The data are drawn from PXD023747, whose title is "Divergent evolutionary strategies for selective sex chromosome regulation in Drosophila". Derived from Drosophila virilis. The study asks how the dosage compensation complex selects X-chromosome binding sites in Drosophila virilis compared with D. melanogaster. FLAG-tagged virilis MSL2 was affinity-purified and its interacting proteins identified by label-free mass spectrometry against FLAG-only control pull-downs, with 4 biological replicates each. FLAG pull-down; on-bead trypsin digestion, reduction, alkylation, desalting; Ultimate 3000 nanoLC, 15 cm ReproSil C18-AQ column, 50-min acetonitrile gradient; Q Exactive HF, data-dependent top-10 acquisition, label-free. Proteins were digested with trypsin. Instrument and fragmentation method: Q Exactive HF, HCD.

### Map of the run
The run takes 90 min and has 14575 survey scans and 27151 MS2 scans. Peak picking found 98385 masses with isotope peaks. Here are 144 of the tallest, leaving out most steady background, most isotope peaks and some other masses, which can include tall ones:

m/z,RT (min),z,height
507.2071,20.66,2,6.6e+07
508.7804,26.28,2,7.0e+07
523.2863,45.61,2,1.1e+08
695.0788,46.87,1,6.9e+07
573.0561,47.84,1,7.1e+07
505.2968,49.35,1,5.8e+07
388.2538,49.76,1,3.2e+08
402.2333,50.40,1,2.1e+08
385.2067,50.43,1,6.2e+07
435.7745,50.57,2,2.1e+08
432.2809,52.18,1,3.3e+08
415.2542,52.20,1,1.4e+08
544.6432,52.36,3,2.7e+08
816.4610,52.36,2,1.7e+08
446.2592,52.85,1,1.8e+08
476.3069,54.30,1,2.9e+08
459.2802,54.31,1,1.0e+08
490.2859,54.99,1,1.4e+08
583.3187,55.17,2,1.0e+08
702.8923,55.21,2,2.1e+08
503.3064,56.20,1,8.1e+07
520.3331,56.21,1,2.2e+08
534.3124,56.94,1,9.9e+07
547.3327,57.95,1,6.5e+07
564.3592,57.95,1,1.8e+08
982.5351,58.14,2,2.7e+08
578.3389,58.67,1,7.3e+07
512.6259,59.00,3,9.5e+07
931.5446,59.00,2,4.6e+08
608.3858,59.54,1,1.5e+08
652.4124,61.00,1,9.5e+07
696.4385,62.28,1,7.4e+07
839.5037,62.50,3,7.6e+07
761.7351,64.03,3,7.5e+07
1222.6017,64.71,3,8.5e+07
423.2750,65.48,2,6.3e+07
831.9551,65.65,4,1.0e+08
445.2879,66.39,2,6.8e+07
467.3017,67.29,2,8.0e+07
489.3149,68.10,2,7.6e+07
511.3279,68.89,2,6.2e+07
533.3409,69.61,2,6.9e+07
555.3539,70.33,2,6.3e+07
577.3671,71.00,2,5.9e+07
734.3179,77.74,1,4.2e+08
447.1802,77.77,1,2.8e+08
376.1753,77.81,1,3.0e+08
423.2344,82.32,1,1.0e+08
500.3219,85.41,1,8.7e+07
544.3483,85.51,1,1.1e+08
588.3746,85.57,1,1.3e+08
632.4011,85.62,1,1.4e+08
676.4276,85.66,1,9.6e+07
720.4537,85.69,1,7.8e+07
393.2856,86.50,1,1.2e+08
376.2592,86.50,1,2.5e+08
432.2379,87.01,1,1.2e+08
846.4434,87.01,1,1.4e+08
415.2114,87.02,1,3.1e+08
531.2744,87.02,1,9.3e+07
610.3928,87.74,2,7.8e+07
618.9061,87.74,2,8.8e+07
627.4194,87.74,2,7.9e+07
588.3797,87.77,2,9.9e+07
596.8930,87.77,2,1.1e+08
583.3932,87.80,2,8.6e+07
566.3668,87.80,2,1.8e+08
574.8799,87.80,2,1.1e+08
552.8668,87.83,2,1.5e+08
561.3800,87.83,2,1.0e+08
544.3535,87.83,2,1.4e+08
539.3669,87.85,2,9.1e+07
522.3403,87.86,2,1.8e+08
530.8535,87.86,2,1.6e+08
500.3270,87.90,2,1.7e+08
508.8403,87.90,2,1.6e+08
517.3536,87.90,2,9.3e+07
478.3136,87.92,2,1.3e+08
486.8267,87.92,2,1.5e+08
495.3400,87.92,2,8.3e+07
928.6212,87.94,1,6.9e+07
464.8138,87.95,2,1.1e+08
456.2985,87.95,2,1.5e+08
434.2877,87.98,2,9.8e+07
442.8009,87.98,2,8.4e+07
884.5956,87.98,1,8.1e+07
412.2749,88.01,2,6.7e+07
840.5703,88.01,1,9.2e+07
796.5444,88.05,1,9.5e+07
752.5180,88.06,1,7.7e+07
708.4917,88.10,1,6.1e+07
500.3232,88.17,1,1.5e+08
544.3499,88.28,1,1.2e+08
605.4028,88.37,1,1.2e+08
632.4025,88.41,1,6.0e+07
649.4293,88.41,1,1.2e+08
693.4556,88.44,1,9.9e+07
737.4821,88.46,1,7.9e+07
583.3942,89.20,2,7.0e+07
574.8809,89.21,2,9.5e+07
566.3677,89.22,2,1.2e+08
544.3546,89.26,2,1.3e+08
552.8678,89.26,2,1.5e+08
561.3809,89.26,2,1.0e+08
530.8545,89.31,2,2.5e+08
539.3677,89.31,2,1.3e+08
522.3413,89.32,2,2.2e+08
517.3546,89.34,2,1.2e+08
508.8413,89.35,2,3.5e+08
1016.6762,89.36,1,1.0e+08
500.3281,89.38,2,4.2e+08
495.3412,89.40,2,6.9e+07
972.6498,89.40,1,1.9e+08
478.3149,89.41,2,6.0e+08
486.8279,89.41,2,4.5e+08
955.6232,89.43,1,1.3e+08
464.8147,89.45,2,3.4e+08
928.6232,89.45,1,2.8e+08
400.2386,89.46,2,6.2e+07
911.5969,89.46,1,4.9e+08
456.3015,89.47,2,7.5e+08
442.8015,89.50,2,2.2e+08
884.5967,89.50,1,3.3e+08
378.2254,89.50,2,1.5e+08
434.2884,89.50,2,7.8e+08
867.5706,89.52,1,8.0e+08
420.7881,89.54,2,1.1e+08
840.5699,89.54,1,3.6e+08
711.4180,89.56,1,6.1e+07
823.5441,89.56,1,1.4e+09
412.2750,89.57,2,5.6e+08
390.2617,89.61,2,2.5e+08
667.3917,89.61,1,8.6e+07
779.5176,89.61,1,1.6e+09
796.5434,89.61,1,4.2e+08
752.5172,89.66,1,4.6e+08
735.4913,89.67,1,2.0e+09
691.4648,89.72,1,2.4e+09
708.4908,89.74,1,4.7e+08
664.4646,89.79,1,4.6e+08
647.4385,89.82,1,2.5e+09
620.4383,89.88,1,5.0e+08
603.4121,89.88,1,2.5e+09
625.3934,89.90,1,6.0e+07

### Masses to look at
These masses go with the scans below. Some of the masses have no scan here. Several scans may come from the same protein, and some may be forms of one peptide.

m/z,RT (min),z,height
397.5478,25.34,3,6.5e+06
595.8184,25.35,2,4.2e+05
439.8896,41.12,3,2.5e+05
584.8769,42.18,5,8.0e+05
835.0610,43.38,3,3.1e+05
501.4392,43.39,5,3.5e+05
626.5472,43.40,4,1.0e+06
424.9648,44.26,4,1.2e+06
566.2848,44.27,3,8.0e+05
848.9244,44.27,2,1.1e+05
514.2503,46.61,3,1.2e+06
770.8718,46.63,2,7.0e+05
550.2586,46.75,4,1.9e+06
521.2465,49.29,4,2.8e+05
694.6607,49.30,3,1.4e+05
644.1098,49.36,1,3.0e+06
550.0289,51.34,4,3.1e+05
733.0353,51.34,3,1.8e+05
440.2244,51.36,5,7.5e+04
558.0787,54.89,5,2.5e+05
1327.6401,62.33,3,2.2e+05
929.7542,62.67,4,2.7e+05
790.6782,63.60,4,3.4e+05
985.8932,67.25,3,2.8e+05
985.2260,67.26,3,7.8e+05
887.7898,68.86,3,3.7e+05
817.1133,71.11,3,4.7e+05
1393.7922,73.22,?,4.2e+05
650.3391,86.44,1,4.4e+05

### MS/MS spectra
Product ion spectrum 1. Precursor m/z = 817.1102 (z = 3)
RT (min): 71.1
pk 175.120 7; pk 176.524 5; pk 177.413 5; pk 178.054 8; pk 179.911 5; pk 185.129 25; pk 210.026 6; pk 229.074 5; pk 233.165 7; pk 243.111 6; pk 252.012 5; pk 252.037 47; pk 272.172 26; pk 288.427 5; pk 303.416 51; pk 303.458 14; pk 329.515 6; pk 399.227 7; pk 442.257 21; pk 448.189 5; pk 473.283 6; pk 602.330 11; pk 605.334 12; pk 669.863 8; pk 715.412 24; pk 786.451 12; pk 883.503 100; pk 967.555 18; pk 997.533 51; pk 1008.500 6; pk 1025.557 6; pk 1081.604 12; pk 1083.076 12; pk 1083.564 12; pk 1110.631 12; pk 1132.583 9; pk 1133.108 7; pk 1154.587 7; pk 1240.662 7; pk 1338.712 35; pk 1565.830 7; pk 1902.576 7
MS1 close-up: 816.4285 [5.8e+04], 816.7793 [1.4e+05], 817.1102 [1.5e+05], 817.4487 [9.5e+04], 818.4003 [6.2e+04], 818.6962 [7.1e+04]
Peak annotations: y1 +R at 175.12, y4 +NLA at 473.28, y5 +E at 602.33, y6 +L at 715.41, y7 +A at 786.45, y8 +P at 883.50, y8^2+ at 442.26, y9 +N at 997.53, y10 +I at 1110.63, y18^2+ at 1025.56, y19^2+ +D at 1083.08, b2 +AL at 185.13, b4 +VD at 399.23, b9 at 967.56, b10 +N at 1081.60, b11^2+ +Q at 605.33, b12 +E at 1338.71, b12^2+ at 669.86, b14 +IN at 1565.83, int NQ at 243.11
Possible sequences: {"ALVDVLREANQEINPALENLAR selected as M+1": "98%"}
From: RNA helicase (Dvir\GJ14499, B4MBS5)

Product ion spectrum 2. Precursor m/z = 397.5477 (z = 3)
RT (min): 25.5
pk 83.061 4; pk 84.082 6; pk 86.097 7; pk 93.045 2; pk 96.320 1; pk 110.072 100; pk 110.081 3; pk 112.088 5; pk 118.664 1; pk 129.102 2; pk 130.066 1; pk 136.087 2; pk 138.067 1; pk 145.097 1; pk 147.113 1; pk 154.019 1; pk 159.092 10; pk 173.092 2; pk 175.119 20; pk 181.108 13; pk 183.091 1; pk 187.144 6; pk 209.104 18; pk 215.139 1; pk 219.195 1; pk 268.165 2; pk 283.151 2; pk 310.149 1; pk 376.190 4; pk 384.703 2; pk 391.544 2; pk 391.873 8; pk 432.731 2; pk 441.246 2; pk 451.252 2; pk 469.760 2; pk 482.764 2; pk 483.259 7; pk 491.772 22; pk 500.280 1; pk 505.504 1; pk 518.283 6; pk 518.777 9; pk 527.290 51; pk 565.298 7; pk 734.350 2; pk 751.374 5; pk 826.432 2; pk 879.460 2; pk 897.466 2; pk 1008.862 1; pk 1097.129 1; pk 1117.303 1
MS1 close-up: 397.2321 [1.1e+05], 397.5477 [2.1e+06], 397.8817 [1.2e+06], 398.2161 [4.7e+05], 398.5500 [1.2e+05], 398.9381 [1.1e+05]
Peak annotations: y1 +R at 175.12, y5^2+ at 384.70, y6^2+ +L at 441.25, y7^2+ +T at 491.77, y8^2+ +A at 527.29, b2 +HA at 209.10, b3 +T at 310.15, y3-17 at 451.25, y4-17 at 565.30, y4-17^2+ at 283.15, y5-17 at 751.37, y5-17^2+ at 376.19, y6-17^2+ at 432.73, y7-18^2+ at 482.76, y7-17^2+ at 483.26, y8-18^2+ at 518.28, y8-17^2+ at 518.78, a2 at 181.11, p-18^3+ at 391.54, p-17^3+ at 391.87, int AT-28 at 145.10, int AT at 173.09, int TL-28 at 187.14, int TL at 215.14, imm. L/I at 86.10, imm. H at 110.07, imm. R-17 at 112.09, imm. W at 159.09
Possible sequences: {"HATLWNHRR": "99%"}
From: Uncharacterized protein, isoform A (Dvir\GJ15143, B4LQS8)

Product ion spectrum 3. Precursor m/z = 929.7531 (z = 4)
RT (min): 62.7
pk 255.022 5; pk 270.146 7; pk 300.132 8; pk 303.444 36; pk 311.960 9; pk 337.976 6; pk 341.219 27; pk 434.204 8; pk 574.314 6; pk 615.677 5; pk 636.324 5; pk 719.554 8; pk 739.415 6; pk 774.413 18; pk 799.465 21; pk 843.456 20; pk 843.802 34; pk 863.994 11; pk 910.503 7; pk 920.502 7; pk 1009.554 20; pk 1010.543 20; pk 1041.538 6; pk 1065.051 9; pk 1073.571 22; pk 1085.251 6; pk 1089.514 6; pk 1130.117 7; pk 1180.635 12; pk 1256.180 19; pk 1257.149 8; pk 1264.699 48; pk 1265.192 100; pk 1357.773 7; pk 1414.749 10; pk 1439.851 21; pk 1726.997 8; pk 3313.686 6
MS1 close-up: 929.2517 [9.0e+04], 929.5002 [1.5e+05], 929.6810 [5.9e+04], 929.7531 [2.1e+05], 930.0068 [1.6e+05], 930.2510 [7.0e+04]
Peak annotations: y5 at 574.31, y7 +PK at 799.47, y13 at 1439.85, y16 +TAD at 1727.00, y16^2+ at 863.99, y18^2+ +YQ at 1009.55, y19^2+ +Q at 1073.57, y20^2+ +I at 1130.12, y21^2+ +T at 1180.64, y23^2+ +PA at 1264.70, y23^3+ at 843.46, b3 +NII at 341.22, b7 at 774.41, b30^3+ at 1085.25, y8-17 at 910.50, y19-17^2+ at 1065.05, y23-17^2+ at 1256.18, b10-17 at 1041.54, int PAT at 270.15, int NGQ at 300.13, int FTNA at 434.20, y23^2+ 13C at 1265.19
Possible sequences: {"NIIFTNAINGQPATIQYQTADGTILKQPKIEGQK selected as M+2": "45%", "NIIFTNAIN(deam)GQPATIQYQTADGTILKQPKIEGQK selected as M+1": "45%"}
Either deamidation, or the instrument picked a heavier isotope.
From: Uncharacterized protein, isoform A (Dvir\GJ15143, B4LQS8)

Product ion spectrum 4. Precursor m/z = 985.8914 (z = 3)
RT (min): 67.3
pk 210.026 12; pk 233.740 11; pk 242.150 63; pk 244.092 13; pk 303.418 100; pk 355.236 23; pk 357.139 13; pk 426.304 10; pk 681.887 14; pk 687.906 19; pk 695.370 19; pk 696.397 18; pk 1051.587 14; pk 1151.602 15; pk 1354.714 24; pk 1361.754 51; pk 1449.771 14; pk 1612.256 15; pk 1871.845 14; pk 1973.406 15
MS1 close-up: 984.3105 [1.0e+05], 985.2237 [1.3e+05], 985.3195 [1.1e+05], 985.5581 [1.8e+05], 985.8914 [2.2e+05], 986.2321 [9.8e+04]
Peak annotations: y6 at 695.37, y10 at 1151.60, y12 +PL at 1361.75, b2 +IQ at 242.15, b3 +I at 355.24, b6 +VNQ at 696.40
Possible sequences: {"IQIVNQNKPIAATISPLQNTISNISFK selected as M+3": "55%"}
From: Uncharacterized protein, isoform A (Dvir\GJ15143, B4LQS8), if the peptide is right

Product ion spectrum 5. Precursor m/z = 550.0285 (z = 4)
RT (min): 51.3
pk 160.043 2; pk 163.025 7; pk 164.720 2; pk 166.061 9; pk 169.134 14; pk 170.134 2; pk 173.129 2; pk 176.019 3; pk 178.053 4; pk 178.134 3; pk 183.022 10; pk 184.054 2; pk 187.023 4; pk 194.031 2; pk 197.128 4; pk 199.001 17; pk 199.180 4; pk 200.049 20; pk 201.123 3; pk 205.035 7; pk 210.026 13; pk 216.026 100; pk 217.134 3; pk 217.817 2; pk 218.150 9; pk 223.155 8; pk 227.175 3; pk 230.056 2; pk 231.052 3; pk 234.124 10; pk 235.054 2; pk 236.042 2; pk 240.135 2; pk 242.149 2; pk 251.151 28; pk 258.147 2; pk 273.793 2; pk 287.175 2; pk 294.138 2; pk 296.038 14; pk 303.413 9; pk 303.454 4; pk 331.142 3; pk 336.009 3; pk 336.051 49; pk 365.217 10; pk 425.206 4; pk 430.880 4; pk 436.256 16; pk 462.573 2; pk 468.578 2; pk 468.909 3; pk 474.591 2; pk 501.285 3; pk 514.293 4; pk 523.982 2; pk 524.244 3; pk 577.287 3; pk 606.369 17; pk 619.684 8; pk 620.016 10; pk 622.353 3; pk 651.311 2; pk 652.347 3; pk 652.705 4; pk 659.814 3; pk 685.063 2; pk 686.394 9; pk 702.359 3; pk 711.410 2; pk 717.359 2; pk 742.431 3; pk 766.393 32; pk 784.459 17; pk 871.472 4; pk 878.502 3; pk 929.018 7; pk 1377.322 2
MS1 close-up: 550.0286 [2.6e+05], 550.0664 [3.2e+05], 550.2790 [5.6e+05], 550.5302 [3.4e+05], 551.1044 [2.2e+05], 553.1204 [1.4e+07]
Peak annotations: y2 +AK at 218.15, y3 +F at 365.22, y4 +A at 436.26, y6 +GL at 606.37, b2 +LH at 251.15, b5 +SGE at 524.24, b6 +K at 652.35, b7 +N at 766.39, b11^2+ at 659.81, y2-17 at 201.12, b11-17^2+ at 651.31, a2 at 223.16, int GLA at 242.15, int IC(cam)G at 331.14
Possible sequences: {"LHSGEKNYKC(cam)TIC(cam)GLAFAK": "99%"}
From: Uncharacterized protein, isoform A (Dvir\GJ15143, B4LQS8)

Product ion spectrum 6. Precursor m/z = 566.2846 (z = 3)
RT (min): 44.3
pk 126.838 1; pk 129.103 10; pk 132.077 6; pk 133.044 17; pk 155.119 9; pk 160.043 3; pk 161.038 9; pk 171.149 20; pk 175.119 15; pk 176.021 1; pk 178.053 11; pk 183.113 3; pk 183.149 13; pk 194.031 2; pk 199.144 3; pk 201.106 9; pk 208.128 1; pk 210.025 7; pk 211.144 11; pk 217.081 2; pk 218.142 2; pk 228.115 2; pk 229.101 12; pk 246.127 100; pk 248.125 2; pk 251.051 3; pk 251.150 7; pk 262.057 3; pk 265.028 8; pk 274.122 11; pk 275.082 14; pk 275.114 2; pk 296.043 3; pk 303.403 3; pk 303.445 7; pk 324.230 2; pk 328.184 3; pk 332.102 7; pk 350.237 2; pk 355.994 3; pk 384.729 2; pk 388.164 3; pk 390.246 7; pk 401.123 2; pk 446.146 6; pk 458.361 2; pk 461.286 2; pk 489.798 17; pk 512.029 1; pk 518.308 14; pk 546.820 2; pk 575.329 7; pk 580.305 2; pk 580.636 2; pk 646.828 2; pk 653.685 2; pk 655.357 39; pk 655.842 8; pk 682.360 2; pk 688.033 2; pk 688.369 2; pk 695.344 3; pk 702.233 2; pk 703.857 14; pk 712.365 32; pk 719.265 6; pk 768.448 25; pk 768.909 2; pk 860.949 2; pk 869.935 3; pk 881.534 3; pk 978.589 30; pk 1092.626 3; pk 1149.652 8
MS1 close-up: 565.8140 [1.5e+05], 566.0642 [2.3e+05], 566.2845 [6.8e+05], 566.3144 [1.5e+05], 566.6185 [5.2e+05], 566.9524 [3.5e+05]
Peak annotations: y1 +R at 175.12, y3 +SK at 390.25, y4 +Q at 518.31, y5 +H at 655.36, y5^2+ at 328.18, y6 +L at 768.45, y6^2+ at 384.73, y7 +I at 881.53, y8 +P at 978.59, y8^2+ at 489.80, y9 +N at 1092.63, y9^2+ at 546.82, y10 +G at 1149.65, y10^2+ at 575.33, y12^2+ +NC(cam) at 712.37, y13^2+ +I at 768.91, b2 +C(cam)I at 274.12, b3 +N at 388.16, b6 +C(cam)GN at 719.27, y11-17^2+ at 646.83, y12-17^2+ at 703.86, b6-17 at 702.23, a1 at 133.04, a2 at 246.13, int PI-28 at 183.15, int PI at 211.14, int LH at 251.15, int NC(cam) at 275.08, int PIL at 324.23, int NC(cam)G at 332.10, int NC(cam)GN at 446.15, int PILH at 461.29
Possible sequences: {"C(cam)INC(cam)GNPILHQSKR": "99%"}
From: Uncharacterized protein, isoform A (Dvir\GJ15143, B4LQS8)

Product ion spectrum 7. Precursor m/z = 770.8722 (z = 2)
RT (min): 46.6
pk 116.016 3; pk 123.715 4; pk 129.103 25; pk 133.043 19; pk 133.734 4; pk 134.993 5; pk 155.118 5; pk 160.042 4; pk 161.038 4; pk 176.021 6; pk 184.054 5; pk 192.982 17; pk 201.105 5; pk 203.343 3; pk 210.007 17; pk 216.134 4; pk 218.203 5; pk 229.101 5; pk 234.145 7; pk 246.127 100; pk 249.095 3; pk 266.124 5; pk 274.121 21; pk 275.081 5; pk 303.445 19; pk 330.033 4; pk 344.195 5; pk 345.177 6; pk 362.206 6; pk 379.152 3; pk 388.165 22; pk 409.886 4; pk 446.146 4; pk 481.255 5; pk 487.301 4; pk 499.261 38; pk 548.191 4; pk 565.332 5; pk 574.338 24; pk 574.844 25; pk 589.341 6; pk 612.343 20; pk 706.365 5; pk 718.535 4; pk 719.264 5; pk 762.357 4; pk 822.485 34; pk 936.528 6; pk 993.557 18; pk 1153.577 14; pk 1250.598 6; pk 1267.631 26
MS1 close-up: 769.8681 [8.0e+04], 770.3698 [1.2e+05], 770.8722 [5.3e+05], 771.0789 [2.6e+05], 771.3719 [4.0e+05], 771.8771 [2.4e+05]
Against scan 6, this peptide measures about 156.10 Da lighter. Recurring here: that scan's b2, b3 and b6. Moved by the same mass: scan 6's y3 to 234.15 (y2 here), y4 to 362.21 (y3 here), y5 to 499.26 (y4 here), y6 to 612.34 (y5 here), y8 to 822.49 (y7 here).
Peak annotations: y2 +SK at 234.15, y3 +Q at 362.21, y4 +H at 499.26, y5 +L at 612.34, y7 +PI at 822.49, y8 +N at 936.53, y9 +G at 993.56, y10 +C(cam) at 1153.58, y11 +N at 1267.63, b2 +C(cam)I at 274.12, b3 +N at 388.17, b4 +C(cam) at 548.19, b6 +GN at 719.26, y1-18 at 129.10, y2-18 at 216.13, y3-18 at 344.20, y3-17 at 345.18, y4-18 at 481.26, y11-17 at 1250.60, a1 at 133.04, a2 at 246.13, p-17^2+ at 762.36, int HQ at 266.12, int NC(cam) at 275.08, int NC(cam)GN at 446.15
Possible sequences: {"C(cam)INC(cam)GNPILHQSK": "99%"}
From: Uncharacterized protein, isoform A (Dvir\GJ15143, B4LQS8)

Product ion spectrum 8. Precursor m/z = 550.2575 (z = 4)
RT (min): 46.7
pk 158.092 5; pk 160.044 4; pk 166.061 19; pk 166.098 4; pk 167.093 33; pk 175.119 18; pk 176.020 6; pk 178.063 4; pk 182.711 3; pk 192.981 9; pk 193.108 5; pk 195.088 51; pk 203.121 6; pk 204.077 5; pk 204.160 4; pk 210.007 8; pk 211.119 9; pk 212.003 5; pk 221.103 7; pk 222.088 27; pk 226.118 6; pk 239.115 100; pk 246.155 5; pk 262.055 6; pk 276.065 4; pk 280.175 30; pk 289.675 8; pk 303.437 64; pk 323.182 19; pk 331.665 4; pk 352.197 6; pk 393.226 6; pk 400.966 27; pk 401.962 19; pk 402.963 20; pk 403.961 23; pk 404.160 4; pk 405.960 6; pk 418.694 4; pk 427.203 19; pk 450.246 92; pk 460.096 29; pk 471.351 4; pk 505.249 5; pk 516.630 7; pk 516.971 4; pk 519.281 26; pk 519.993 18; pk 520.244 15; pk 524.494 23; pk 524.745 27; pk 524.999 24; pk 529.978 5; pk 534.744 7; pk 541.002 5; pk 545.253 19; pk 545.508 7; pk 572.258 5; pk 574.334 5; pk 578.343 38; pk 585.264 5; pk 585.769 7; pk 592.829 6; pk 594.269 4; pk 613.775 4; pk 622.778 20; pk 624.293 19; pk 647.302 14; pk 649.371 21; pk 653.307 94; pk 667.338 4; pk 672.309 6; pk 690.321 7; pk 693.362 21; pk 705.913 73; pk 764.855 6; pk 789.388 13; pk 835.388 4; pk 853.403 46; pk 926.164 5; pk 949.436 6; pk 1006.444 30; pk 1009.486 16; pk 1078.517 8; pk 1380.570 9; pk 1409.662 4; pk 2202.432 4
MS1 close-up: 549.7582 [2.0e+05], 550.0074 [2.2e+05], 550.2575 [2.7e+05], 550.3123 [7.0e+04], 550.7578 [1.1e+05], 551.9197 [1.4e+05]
Peak annotations: y1 +R at 175.12, y2 +A at 246.16, y3 +F at 393.23, y4 +G at 450.25, y5 +K at 578.34, y5^2+ at 289.68, y6 +D at 693.36, y7 +C(cam) at 853.40, y7^2+ at 427.20, y9 +GV at 1009.49, y9^2+ at 505.25, y10^2+ +C(cam) at 585.26, y13^2+ +PYV at 764.86, y16^3+ +GER at 624.29, y17^3+ +S at 653.31, y18^4+ +H at 524.49, b2 +TH at 239.12, b10^2+ at 594.27, b11^2+ +G at 622.78, b12^2+ +V at 672.31, y1-17 at 158.09, y7-18 at 835.39, y7-17^2+ at 418.69, b2-18 at 221.10, b11-18^2+ at 613.78, a2 at 211.12, p-18^4+ at 545.25, p-17^4+ at 545.51, int C(cam)D at 276.07, int C(cam)DK at 404.16, y18^4+ 13C at 524.75, y18^4+ 13C2 at 525.00, y10^2+ 13C at 585.77
Possible sequences: {"THSGERPYVC(cam)GVC(cam)DKGFAR selected as M+2": "99%"}
From: Uncharacterized protein, isoform A (Dvir\GJ15143, B4LQS8)

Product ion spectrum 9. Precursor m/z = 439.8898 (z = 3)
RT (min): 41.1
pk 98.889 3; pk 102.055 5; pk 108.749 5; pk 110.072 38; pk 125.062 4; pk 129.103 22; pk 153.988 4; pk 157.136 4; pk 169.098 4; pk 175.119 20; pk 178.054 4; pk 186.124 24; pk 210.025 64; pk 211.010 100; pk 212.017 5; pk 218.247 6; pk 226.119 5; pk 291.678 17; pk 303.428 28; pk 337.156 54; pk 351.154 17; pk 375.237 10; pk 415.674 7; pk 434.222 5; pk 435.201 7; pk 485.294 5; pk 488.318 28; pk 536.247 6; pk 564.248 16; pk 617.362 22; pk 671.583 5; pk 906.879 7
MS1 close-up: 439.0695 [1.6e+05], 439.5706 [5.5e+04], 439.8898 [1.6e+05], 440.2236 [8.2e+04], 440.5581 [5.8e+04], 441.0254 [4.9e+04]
Peak annotations: y1 +R at 175.12, y3 +TV at 375.24, y4 +I at 488.32, y5 +E at 617.36, b3 +YRD at 435.20, b4 +E at 564.25, b5^2+ +H at 351.15, b6^2+ +E at 415.67, a4 at 536.25, p-17^3+ at 434.22, imm. E at 102.06, imm. H at 110.07
Possible sequences: {"YRDEHEITVR": "99%"}
From: RNA helicase (Dvir\GJ14499, B4MBS5)

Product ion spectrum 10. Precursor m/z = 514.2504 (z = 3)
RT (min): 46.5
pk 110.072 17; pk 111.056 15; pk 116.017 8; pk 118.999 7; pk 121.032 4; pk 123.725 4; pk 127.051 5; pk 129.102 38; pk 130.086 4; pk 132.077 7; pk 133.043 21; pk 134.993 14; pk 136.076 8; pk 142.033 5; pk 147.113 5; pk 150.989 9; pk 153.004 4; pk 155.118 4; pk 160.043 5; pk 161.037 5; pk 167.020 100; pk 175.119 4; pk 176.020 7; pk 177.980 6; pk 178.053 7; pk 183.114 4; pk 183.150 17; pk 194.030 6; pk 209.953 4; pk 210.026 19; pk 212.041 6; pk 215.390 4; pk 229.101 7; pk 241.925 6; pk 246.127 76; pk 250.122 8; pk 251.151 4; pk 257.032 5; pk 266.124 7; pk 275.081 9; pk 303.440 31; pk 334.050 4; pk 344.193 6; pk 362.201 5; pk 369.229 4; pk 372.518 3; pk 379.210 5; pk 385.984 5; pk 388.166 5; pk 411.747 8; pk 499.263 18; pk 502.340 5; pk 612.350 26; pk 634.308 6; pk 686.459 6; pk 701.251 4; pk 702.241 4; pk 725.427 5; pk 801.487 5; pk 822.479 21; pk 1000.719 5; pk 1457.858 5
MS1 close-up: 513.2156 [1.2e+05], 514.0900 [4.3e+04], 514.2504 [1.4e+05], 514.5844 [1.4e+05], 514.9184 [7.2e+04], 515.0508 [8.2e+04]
Same neutral mass as scan 7, in a different charge state and at about the same time. The peaks in common include that scan's b3, y3, y4, y5 and y7.
Peak annotations: y1 +K at 147.11, y3 +QS at 362.20, y4 +H at 499.26, y5 +L at 612.35, y6 +I at 725.43, y7 +P at 822.48, y7^2+ at 411.75, y11^2+ at 634.31, b3 +C(cam)IN at 388.17, y1-18 at 129.10, y1-17 at 130.09, y3-18 at 344.19, b6-18 at 701.25, b6-17 at 702.24, a1 at 133.04, a2 at 246.13, int LHQ at 379.21, imm. H at 110.07
Possible sequences: {"C(cam)INC(cam)GNPILHQSK": "99%"}
From: Uncharacterized protein, isoform A (Dvir\GJ15143, B4LQS8)

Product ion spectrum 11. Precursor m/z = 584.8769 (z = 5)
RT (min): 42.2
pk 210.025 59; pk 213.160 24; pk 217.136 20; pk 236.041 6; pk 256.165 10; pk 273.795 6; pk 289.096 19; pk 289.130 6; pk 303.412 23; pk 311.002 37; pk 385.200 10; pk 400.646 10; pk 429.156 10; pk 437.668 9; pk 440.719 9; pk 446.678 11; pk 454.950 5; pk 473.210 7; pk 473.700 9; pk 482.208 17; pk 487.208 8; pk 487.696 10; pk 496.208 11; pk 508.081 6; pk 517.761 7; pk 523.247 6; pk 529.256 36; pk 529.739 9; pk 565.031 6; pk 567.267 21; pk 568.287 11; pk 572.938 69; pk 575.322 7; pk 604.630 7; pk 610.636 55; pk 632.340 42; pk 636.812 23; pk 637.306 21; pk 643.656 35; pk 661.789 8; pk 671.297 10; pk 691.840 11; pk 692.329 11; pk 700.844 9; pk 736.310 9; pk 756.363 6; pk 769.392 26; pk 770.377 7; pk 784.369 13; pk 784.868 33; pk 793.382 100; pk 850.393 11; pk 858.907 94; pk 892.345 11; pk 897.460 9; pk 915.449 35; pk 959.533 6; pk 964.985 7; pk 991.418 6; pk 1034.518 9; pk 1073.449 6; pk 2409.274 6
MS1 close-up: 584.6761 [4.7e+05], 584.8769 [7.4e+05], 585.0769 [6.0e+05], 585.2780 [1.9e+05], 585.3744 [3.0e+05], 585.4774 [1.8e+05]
Peak annotations: y7 at 575.32, y8 +G at 632.34, y9 +H at 769.39, y9^2+ at 385.20, y10 +Q at 897.46, y11 +H at 1034.52, y11^2+ at 517.76, y12^2+ +T at 568.29, y13^2+ +H at 636.81, y14^2+ +Q at 700.84, y16^2+ +GQ at 793.38, y16^3+ at 529.26, y17^2+ +M at 858.91, y17^3+ at 572.94, y18^2+ +L at 915.45, y18^3+ at 610.64, y19^2+ +V at 964.99, y19^3+ at 643.66, b2 +C(cam)Q at 289.10, b8 at 892.35, b8^2+ at 446.68, b9 +V at 991.42, b9^2+ at 496.21, y10-17^2+ at 440.72, y14-18^2+ at 691.84, y14-17^2+ at 692.33, y15-17^2+ at 756.36, y16-18^2+ at 784.37, y16-17^2+ at 784.87, y17-17^2+ at 850.39, b8-18^2+ at 437.67, b9-18^2+ at 487.21, b9-17^2+ at 487.70, b10-17 at 1073.45, int VL at 213.16, int GVV at 256.17
Possible sequences: {"C(cam)QKC(cam)NGSGVVLMGQQHTHQHGGAGGSVK selected as M+1": "99%"}
From: Uncharacterized protein, isoform A (Dvir\GJ15143, B4LQS8)

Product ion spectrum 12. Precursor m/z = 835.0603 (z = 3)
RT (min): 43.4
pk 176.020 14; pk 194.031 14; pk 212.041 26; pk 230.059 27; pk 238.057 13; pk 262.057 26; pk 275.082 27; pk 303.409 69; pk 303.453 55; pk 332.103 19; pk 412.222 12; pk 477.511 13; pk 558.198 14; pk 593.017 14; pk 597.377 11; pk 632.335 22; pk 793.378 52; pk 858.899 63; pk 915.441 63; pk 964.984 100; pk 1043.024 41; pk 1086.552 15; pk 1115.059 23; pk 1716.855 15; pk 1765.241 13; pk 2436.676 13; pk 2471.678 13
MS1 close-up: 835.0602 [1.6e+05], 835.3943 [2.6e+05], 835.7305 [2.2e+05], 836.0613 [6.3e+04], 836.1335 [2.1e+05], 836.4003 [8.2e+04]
Peak annotations: y8 at 632.34, y16^2+ at 793.38, y17^2+ +M at 858.90, y18^2+ +L at 915.44, y19^2+ +V at 964.98, y21^2+ +GV at 1043.02, y22^2+ +S at 1086.55, y23^2+ +G at 1115.06, b2 +C(cam)N at 275.08, b3 +G at 332.10, b6-17 at 558.20
Possible sequences: {"C(cam)NGSGVVLMGQQHTHQHGGAGGSVK": "90%"}
From: Uncharacterized protein, isoform A (Dvir\GJ15143, B4LQS8)

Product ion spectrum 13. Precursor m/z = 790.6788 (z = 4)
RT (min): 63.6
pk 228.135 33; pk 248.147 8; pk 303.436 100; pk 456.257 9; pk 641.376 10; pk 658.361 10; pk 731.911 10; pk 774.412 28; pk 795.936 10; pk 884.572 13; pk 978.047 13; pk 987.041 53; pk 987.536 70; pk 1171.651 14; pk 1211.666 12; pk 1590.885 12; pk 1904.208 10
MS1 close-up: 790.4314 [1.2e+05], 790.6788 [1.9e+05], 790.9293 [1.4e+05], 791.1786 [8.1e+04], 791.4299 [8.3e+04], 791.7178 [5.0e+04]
Peak annotations: y8 at 884.57, y11 +TAD at 1171.65, y13^2+ +YQ at 731.91, y14^2+ +Q at 795.94, y18^2+ at 987.04, y18^3+ at 658.36, b2 +NI at 228.14, b7 at 774.41, y18-18^2+ at 978.05, y18^2+ 13C at 987.54
Possible sequences: {"NIIFTNAINGQPATIQYQTADGTILKQPK selected as M+1": "80%", "NIIFTNAIN(deam)GQPATIQYQTADGTILKQPK": "10%"}
Either deamidation, or the instrument picked a heavier isotope.
From: Uncharacterized protein, isoform A (Dvir\GJ15143, B4LQS8)

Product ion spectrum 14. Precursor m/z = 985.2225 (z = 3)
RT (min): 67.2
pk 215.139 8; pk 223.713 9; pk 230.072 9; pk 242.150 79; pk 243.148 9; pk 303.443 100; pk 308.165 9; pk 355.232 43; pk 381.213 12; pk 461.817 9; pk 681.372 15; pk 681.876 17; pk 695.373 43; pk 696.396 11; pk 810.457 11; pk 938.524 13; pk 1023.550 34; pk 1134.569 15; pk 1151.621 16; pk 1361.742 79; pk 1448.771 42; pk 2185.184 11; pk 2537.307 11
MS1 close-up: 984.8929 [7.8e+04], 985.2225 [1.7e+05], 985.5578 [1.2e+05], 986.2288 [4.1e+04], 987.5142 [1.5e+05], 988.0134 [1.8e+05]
Peak annotations: y3 +SFK at 381.21, y6 +SNI at 695.37, y9 +NTI at 1023.55, y10 +Q at 1151.62, y12 +PL at 1361.74, y12^2+ at 681.37, y13 +S at 1448.77, b2 +IQ at 242.15, b3 +I at 355.23, b6 +VNQ at 696.40, b7 +N at 810.46, b8 +K at 938.52, y10-17 at 1134.57, int TI at 215.14, y12^2+ 13C at 681.88
Possible sequences: {"IQIVNQNKPIAATISPLQNTISNISFK selected as M+1": "85%"}
From: Uncharacterized protein, isoform A (Dvir\GJ15143, B4LQS8)

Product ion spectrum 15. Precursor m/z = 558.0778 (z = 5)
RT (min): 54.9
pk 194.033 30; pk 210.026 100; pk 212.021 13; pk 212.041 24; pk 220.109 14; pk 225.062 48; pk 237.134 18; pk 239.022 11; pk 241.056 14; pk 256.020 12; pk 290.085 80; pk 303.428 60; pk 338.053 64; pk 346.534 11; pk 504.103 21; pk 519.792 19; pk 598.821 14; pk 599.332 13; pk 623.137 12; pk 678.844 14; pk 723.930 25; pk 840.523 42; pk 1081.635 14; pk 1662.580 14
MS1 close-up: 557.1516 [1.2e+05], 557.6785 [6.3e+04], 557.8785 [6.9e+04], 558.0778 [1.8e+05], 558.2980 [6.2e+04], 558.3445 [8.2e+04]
Peak annotations: y9^2+ at 519.79, y11^2+ +SA at 598.82, y12^2+ +C(cam) at 678.84, b2 +VH at 237.13
Possible sequences: {"VHSGEKPYKC(cam)EIC(cam)SAAFADRFALK selected as M+2": "60%"}
From: Uncharacterized protein, isoform A (Dvir\GJ15143, B4LQS8), if the peptide is right

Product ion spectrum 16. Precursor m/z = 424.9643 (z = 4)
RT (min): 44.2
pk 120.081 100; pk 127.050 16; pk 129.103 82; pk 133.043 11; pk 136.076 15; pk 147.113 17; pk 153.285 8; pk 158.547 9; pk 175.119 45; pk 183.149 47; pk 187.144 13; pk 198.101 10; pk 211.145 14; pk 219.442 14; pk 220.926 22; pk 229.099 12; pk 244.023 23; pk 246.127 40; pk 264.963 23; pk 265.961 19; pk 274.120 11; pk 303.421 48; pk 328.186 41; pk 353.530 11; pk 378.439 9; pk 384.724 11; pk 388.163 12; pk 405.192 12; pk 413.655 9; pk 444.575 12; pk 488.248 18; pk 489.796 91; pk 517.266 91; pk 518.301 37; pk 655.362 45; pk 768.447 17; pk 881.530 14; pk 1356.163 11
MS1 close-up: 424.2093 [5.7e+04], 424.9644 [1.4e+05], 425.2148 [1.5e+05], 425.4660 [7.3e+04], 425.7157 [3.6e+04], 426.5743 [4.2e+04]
The same neutral mass as scan 6, at another charge and at about the same time. Shared peaks include scan 6's y1, y4, y5, y5^2+, y6, y6^2+, y7 and y8^2+.
Peak annotations: y1 +R at 175.12, y4 +QSK at 518.30, y5 +H at 655.36, y5^2+ at 328.19, y6 +L at 768.45, y6^2+ at 384.72, y7 +I at 881.53, y8^2+ +P at 489.80, b2 +C(cam)I at 274.12, b3 +N at 388.16, a1 at 133.04, a2 at 246.13
Possible sequences: {"C(cam)INC(cam)GNPILHQSKR": "99%"}
From: Uncharacterized protein, isoform A (Dvir\GJ15143, B4LQS8)

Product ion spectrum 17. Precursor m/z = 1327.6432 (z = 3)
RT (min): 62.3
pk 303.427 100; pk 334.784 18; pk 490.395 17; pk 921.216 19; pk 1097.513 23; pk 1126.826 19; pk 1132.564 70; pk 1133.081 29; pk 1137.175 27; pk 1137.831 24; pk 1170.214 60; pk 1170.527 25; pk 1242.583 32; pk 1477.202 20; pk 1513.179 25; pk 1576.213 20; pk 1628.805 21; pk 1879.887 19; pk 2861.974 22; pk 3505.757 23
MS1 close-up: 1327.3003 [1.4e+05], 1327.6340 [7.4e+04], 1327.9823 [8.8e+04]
Peak annotations: b12 at 1242.58, b21^2+ at 1132.56, b29^2+ at 1576.21
Possible sequences: {"YGQTAPRQPAGDGMVVHKQELPDMDDDAQQEVIIGGL selected as M+2": "60%"}
From: Uncharacterized protein, isoform A (Dvir\GJ15143, B4LQS8), if the peptide is right

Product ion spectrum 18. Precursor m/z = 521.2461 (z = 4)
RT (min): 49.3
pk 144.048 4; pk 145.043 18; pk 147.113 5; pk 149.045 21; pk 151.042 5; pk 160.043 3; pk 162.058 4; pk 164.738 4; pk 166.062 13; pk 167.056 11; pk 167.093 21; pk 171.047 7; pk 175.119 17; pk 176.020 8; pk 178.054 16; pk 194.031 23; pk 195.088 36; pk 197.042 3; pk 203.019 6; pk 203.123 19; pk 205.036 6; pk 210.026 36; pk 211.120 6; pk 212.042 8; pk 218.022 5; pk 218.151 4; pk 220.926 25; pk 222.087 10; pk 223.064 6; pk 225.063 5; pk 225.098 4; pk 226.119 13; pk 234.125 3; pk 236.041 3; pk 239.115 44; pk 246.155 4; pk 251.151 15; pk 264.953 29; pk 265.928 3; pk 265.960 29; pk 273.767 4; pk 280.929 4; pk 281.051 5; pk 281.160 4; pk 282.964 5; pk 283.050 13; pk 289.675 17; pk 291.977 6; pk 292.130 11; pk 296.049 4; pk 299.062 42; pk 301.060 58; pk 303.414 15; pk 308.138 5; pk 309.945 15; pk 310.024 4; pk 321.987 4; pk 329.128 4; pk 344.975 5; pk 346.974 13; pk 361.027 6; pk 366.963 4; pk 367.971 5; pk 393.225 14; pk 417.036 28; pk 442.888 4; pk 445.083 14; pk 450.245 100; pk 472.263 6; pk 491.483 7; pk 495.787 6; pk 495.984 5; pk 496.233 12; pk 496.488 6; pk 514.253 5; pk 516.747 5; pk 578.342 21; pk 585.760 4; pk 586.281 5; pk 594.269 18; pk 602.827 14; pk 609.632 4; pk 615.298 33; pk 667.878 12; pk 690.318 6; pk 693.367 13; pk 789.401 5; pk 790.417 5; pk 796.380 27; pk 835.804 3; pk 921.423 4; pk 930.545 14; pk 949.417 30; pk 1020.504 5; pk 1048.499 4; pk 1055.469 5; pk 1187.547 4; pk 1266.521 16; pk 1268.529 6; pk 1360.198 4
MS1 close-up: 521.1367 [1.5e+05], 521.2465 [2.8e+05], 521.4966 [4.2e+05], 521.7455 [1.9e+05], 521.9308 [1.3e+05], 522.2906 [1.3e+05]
Peak annotations: y1 +R at 175.12, y2 +A at 246.16, y3 +F at 393.23, y4 +G at 450.25, y5 +K at 578.34, y5^2+ at 289.68, y6 +D at 693.37, y7 +C at 796.38, y10 +CGV at 1055.47, y16^3+ at 586.28, y17^3+ +S at 615.30, y18^4+ +H at 495.98, b2 +TH at 239.12, b9^2+ at 514.25, b11 +CG at 1187.55, b11^2+ at 594.27, y5-17^2+ at 281.16, b3-18 at 308.14, b11-17^2+ at 585.76, a2 at 211.12, p-18^4+ at 516.75
Possible sequences: {"THSGERPYVCGVCDKGFAR": "99%"}
From: Uncharacterized protein, isoform A (Dvir\GJ15143, B4LQS8)

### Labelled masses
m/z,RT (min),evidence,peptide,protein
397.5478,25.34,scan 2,HATLWNHRR,"Uncharacterized protein, isoform A (B4LQS8)"
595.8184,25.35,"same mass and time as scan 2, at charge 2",HATLWNHRR,"Uncharacterized protein, isoform A (B4LQS8)"
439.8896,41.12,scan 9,YRDEHEITVR,RNA helicase (B4MBS5)
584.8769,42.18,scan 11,C(cam)QKC(cam)NGSGVVLMGQQHTHQHGGAGGSVK selected as M+1,"Uncharacterized protein, isoform A (B4LQS8)"
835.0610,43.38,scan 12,C(cam)NGSGVVLMGQQHTHQHGGAGGSVK,"Uncharacterized protein, isoform A (B4LQS8)"
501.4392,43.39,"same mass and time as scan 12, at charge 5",C(cam)NGSGVVLMGQQHTHQHGGAGGSVK,"Uncharacterized protein, isoform A (B4LQS8)"
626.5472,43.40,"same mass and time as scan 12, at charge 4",C(cam)NGSGVVLMGQQHTHQHGGAGGSVK,"Uncharacterized protein, isoform A (B4LQS8)"
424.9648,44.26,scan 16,C(cam)INC(cam)GNPILHQSKR,"Uncharacterized protein, isoform A (B4LQS8)"
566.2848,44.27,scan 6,C(cam)INC(cam)GNPILHQSKR,"Uncharacterized protein, isoform A (B4LQS8)"
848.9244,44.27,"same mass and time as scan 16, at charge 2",C(cam)INC(cam)GNPILHQSKR,"Uncharacterized protein, isoform A (B4LQS8)"
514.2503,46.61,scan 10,C(cam)INC(cam)GNPILHQSK,"Uncharacterized protein, isoform A (B4LQS8)"
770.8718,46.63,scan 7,C(cam)INC(cam)GNPILHQSK,"Uncharacterized protein, isoform A (B4LQS8)"
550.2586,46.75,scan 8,THSGERPYVC(cam)GVC(cam)DKGFAR selected as M+2,"Uncharacterized protein, isoform A (B4LQS8)"
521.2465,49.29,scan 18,THSGERPYVCGVCDKGFAR,"Uncharacterized protein, isoform A (B4LQS8)"
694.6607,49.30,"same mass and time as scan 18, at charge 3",THSGERPYVCGVCDKGFAR,"Uncharacterized protein, isoform A (B4LQS8)"
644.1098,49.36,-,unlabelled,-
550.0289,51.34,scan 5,LHSGEKNYKC(cam)TIC(cam)GLAFAK,"Uncharacterized protein, isoform A (B4LQS8)"
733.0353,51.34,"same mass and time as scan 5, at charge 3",LHSGEKNYKC(cam)TIC(cam)GLAFAK,"Uncharacterized protein, isoform A (B4LQS8)"
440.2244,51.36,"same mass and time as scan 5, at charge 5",LHSGEKNYKC(cam)TIC(cam)GLAFAK,"Uncharacterized protein, isoform A (B4LQS8)"
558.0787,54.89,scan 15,VHSGEKPYKC(cam)EIC(cam)SAAFADRFALK selected as M+2 (uncertain),"Uncharacterized protein, isoform A (B4LQS8), if the peptide is right"
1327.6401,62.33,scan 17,YGQTAPRQPAGDGMVVHKQELPDMDDDAQQEVIIGGL selected as M+2 (uncertain),"Uncharacterized protein, isoform A (B4LQS8), if the peptide is right"
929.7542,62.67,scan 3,NIIFTNAINGQPATIQYQTADGTILKQPKIEGQK selected as M+2 (uncertain),"Uncharacterized protein, isoform A (B4LQS8)"
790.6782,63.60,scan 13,NIIFTNAINGQPATIQYQTADGTILKQPK selected as M+1 (uncertain),"Uncharacterized protein, isoform A (B4LQS8)"
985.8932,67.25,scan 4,IQIVNQNKPIAATISPLQNTISNISFK selected as M+3 (uncertain),"Uncharacterized protein, isoform A (B4LQS8), if the peptide is right"
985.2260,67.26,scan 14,IQIVNQNKPIAATISPLQNTISNISFK selected as M+1,"Uncharacterized protein, isoform A (B4LQS8)"
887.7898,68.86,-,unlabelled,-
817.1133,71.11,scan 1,ALVDVLREANQEINPALENLAR selected as M+1,RNA helicase (B4MBS5)
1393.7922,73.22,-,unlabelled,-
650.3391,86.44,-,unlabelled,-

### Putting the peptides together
- Scans 1 and 9: 2 peptides of RNA helicase (Dvir\GJ14499, B4MBS5). These scans cover residues 265-274 and 645-666 of its 733 residues.
- Scans 2, 3, 5, 6, 7, 8, 10, 11, 12, 13, 14, 16 and 18: 10 peptides of Uncharacterized protein, isoform A (Dvir\GJ15143, B4LQS8). These scans cover residues 7-40, 108-134, 244-257, 341-368, 404-422 and 460-487 of its 584 residues. Scans 4, 15 and 17 may belong here too.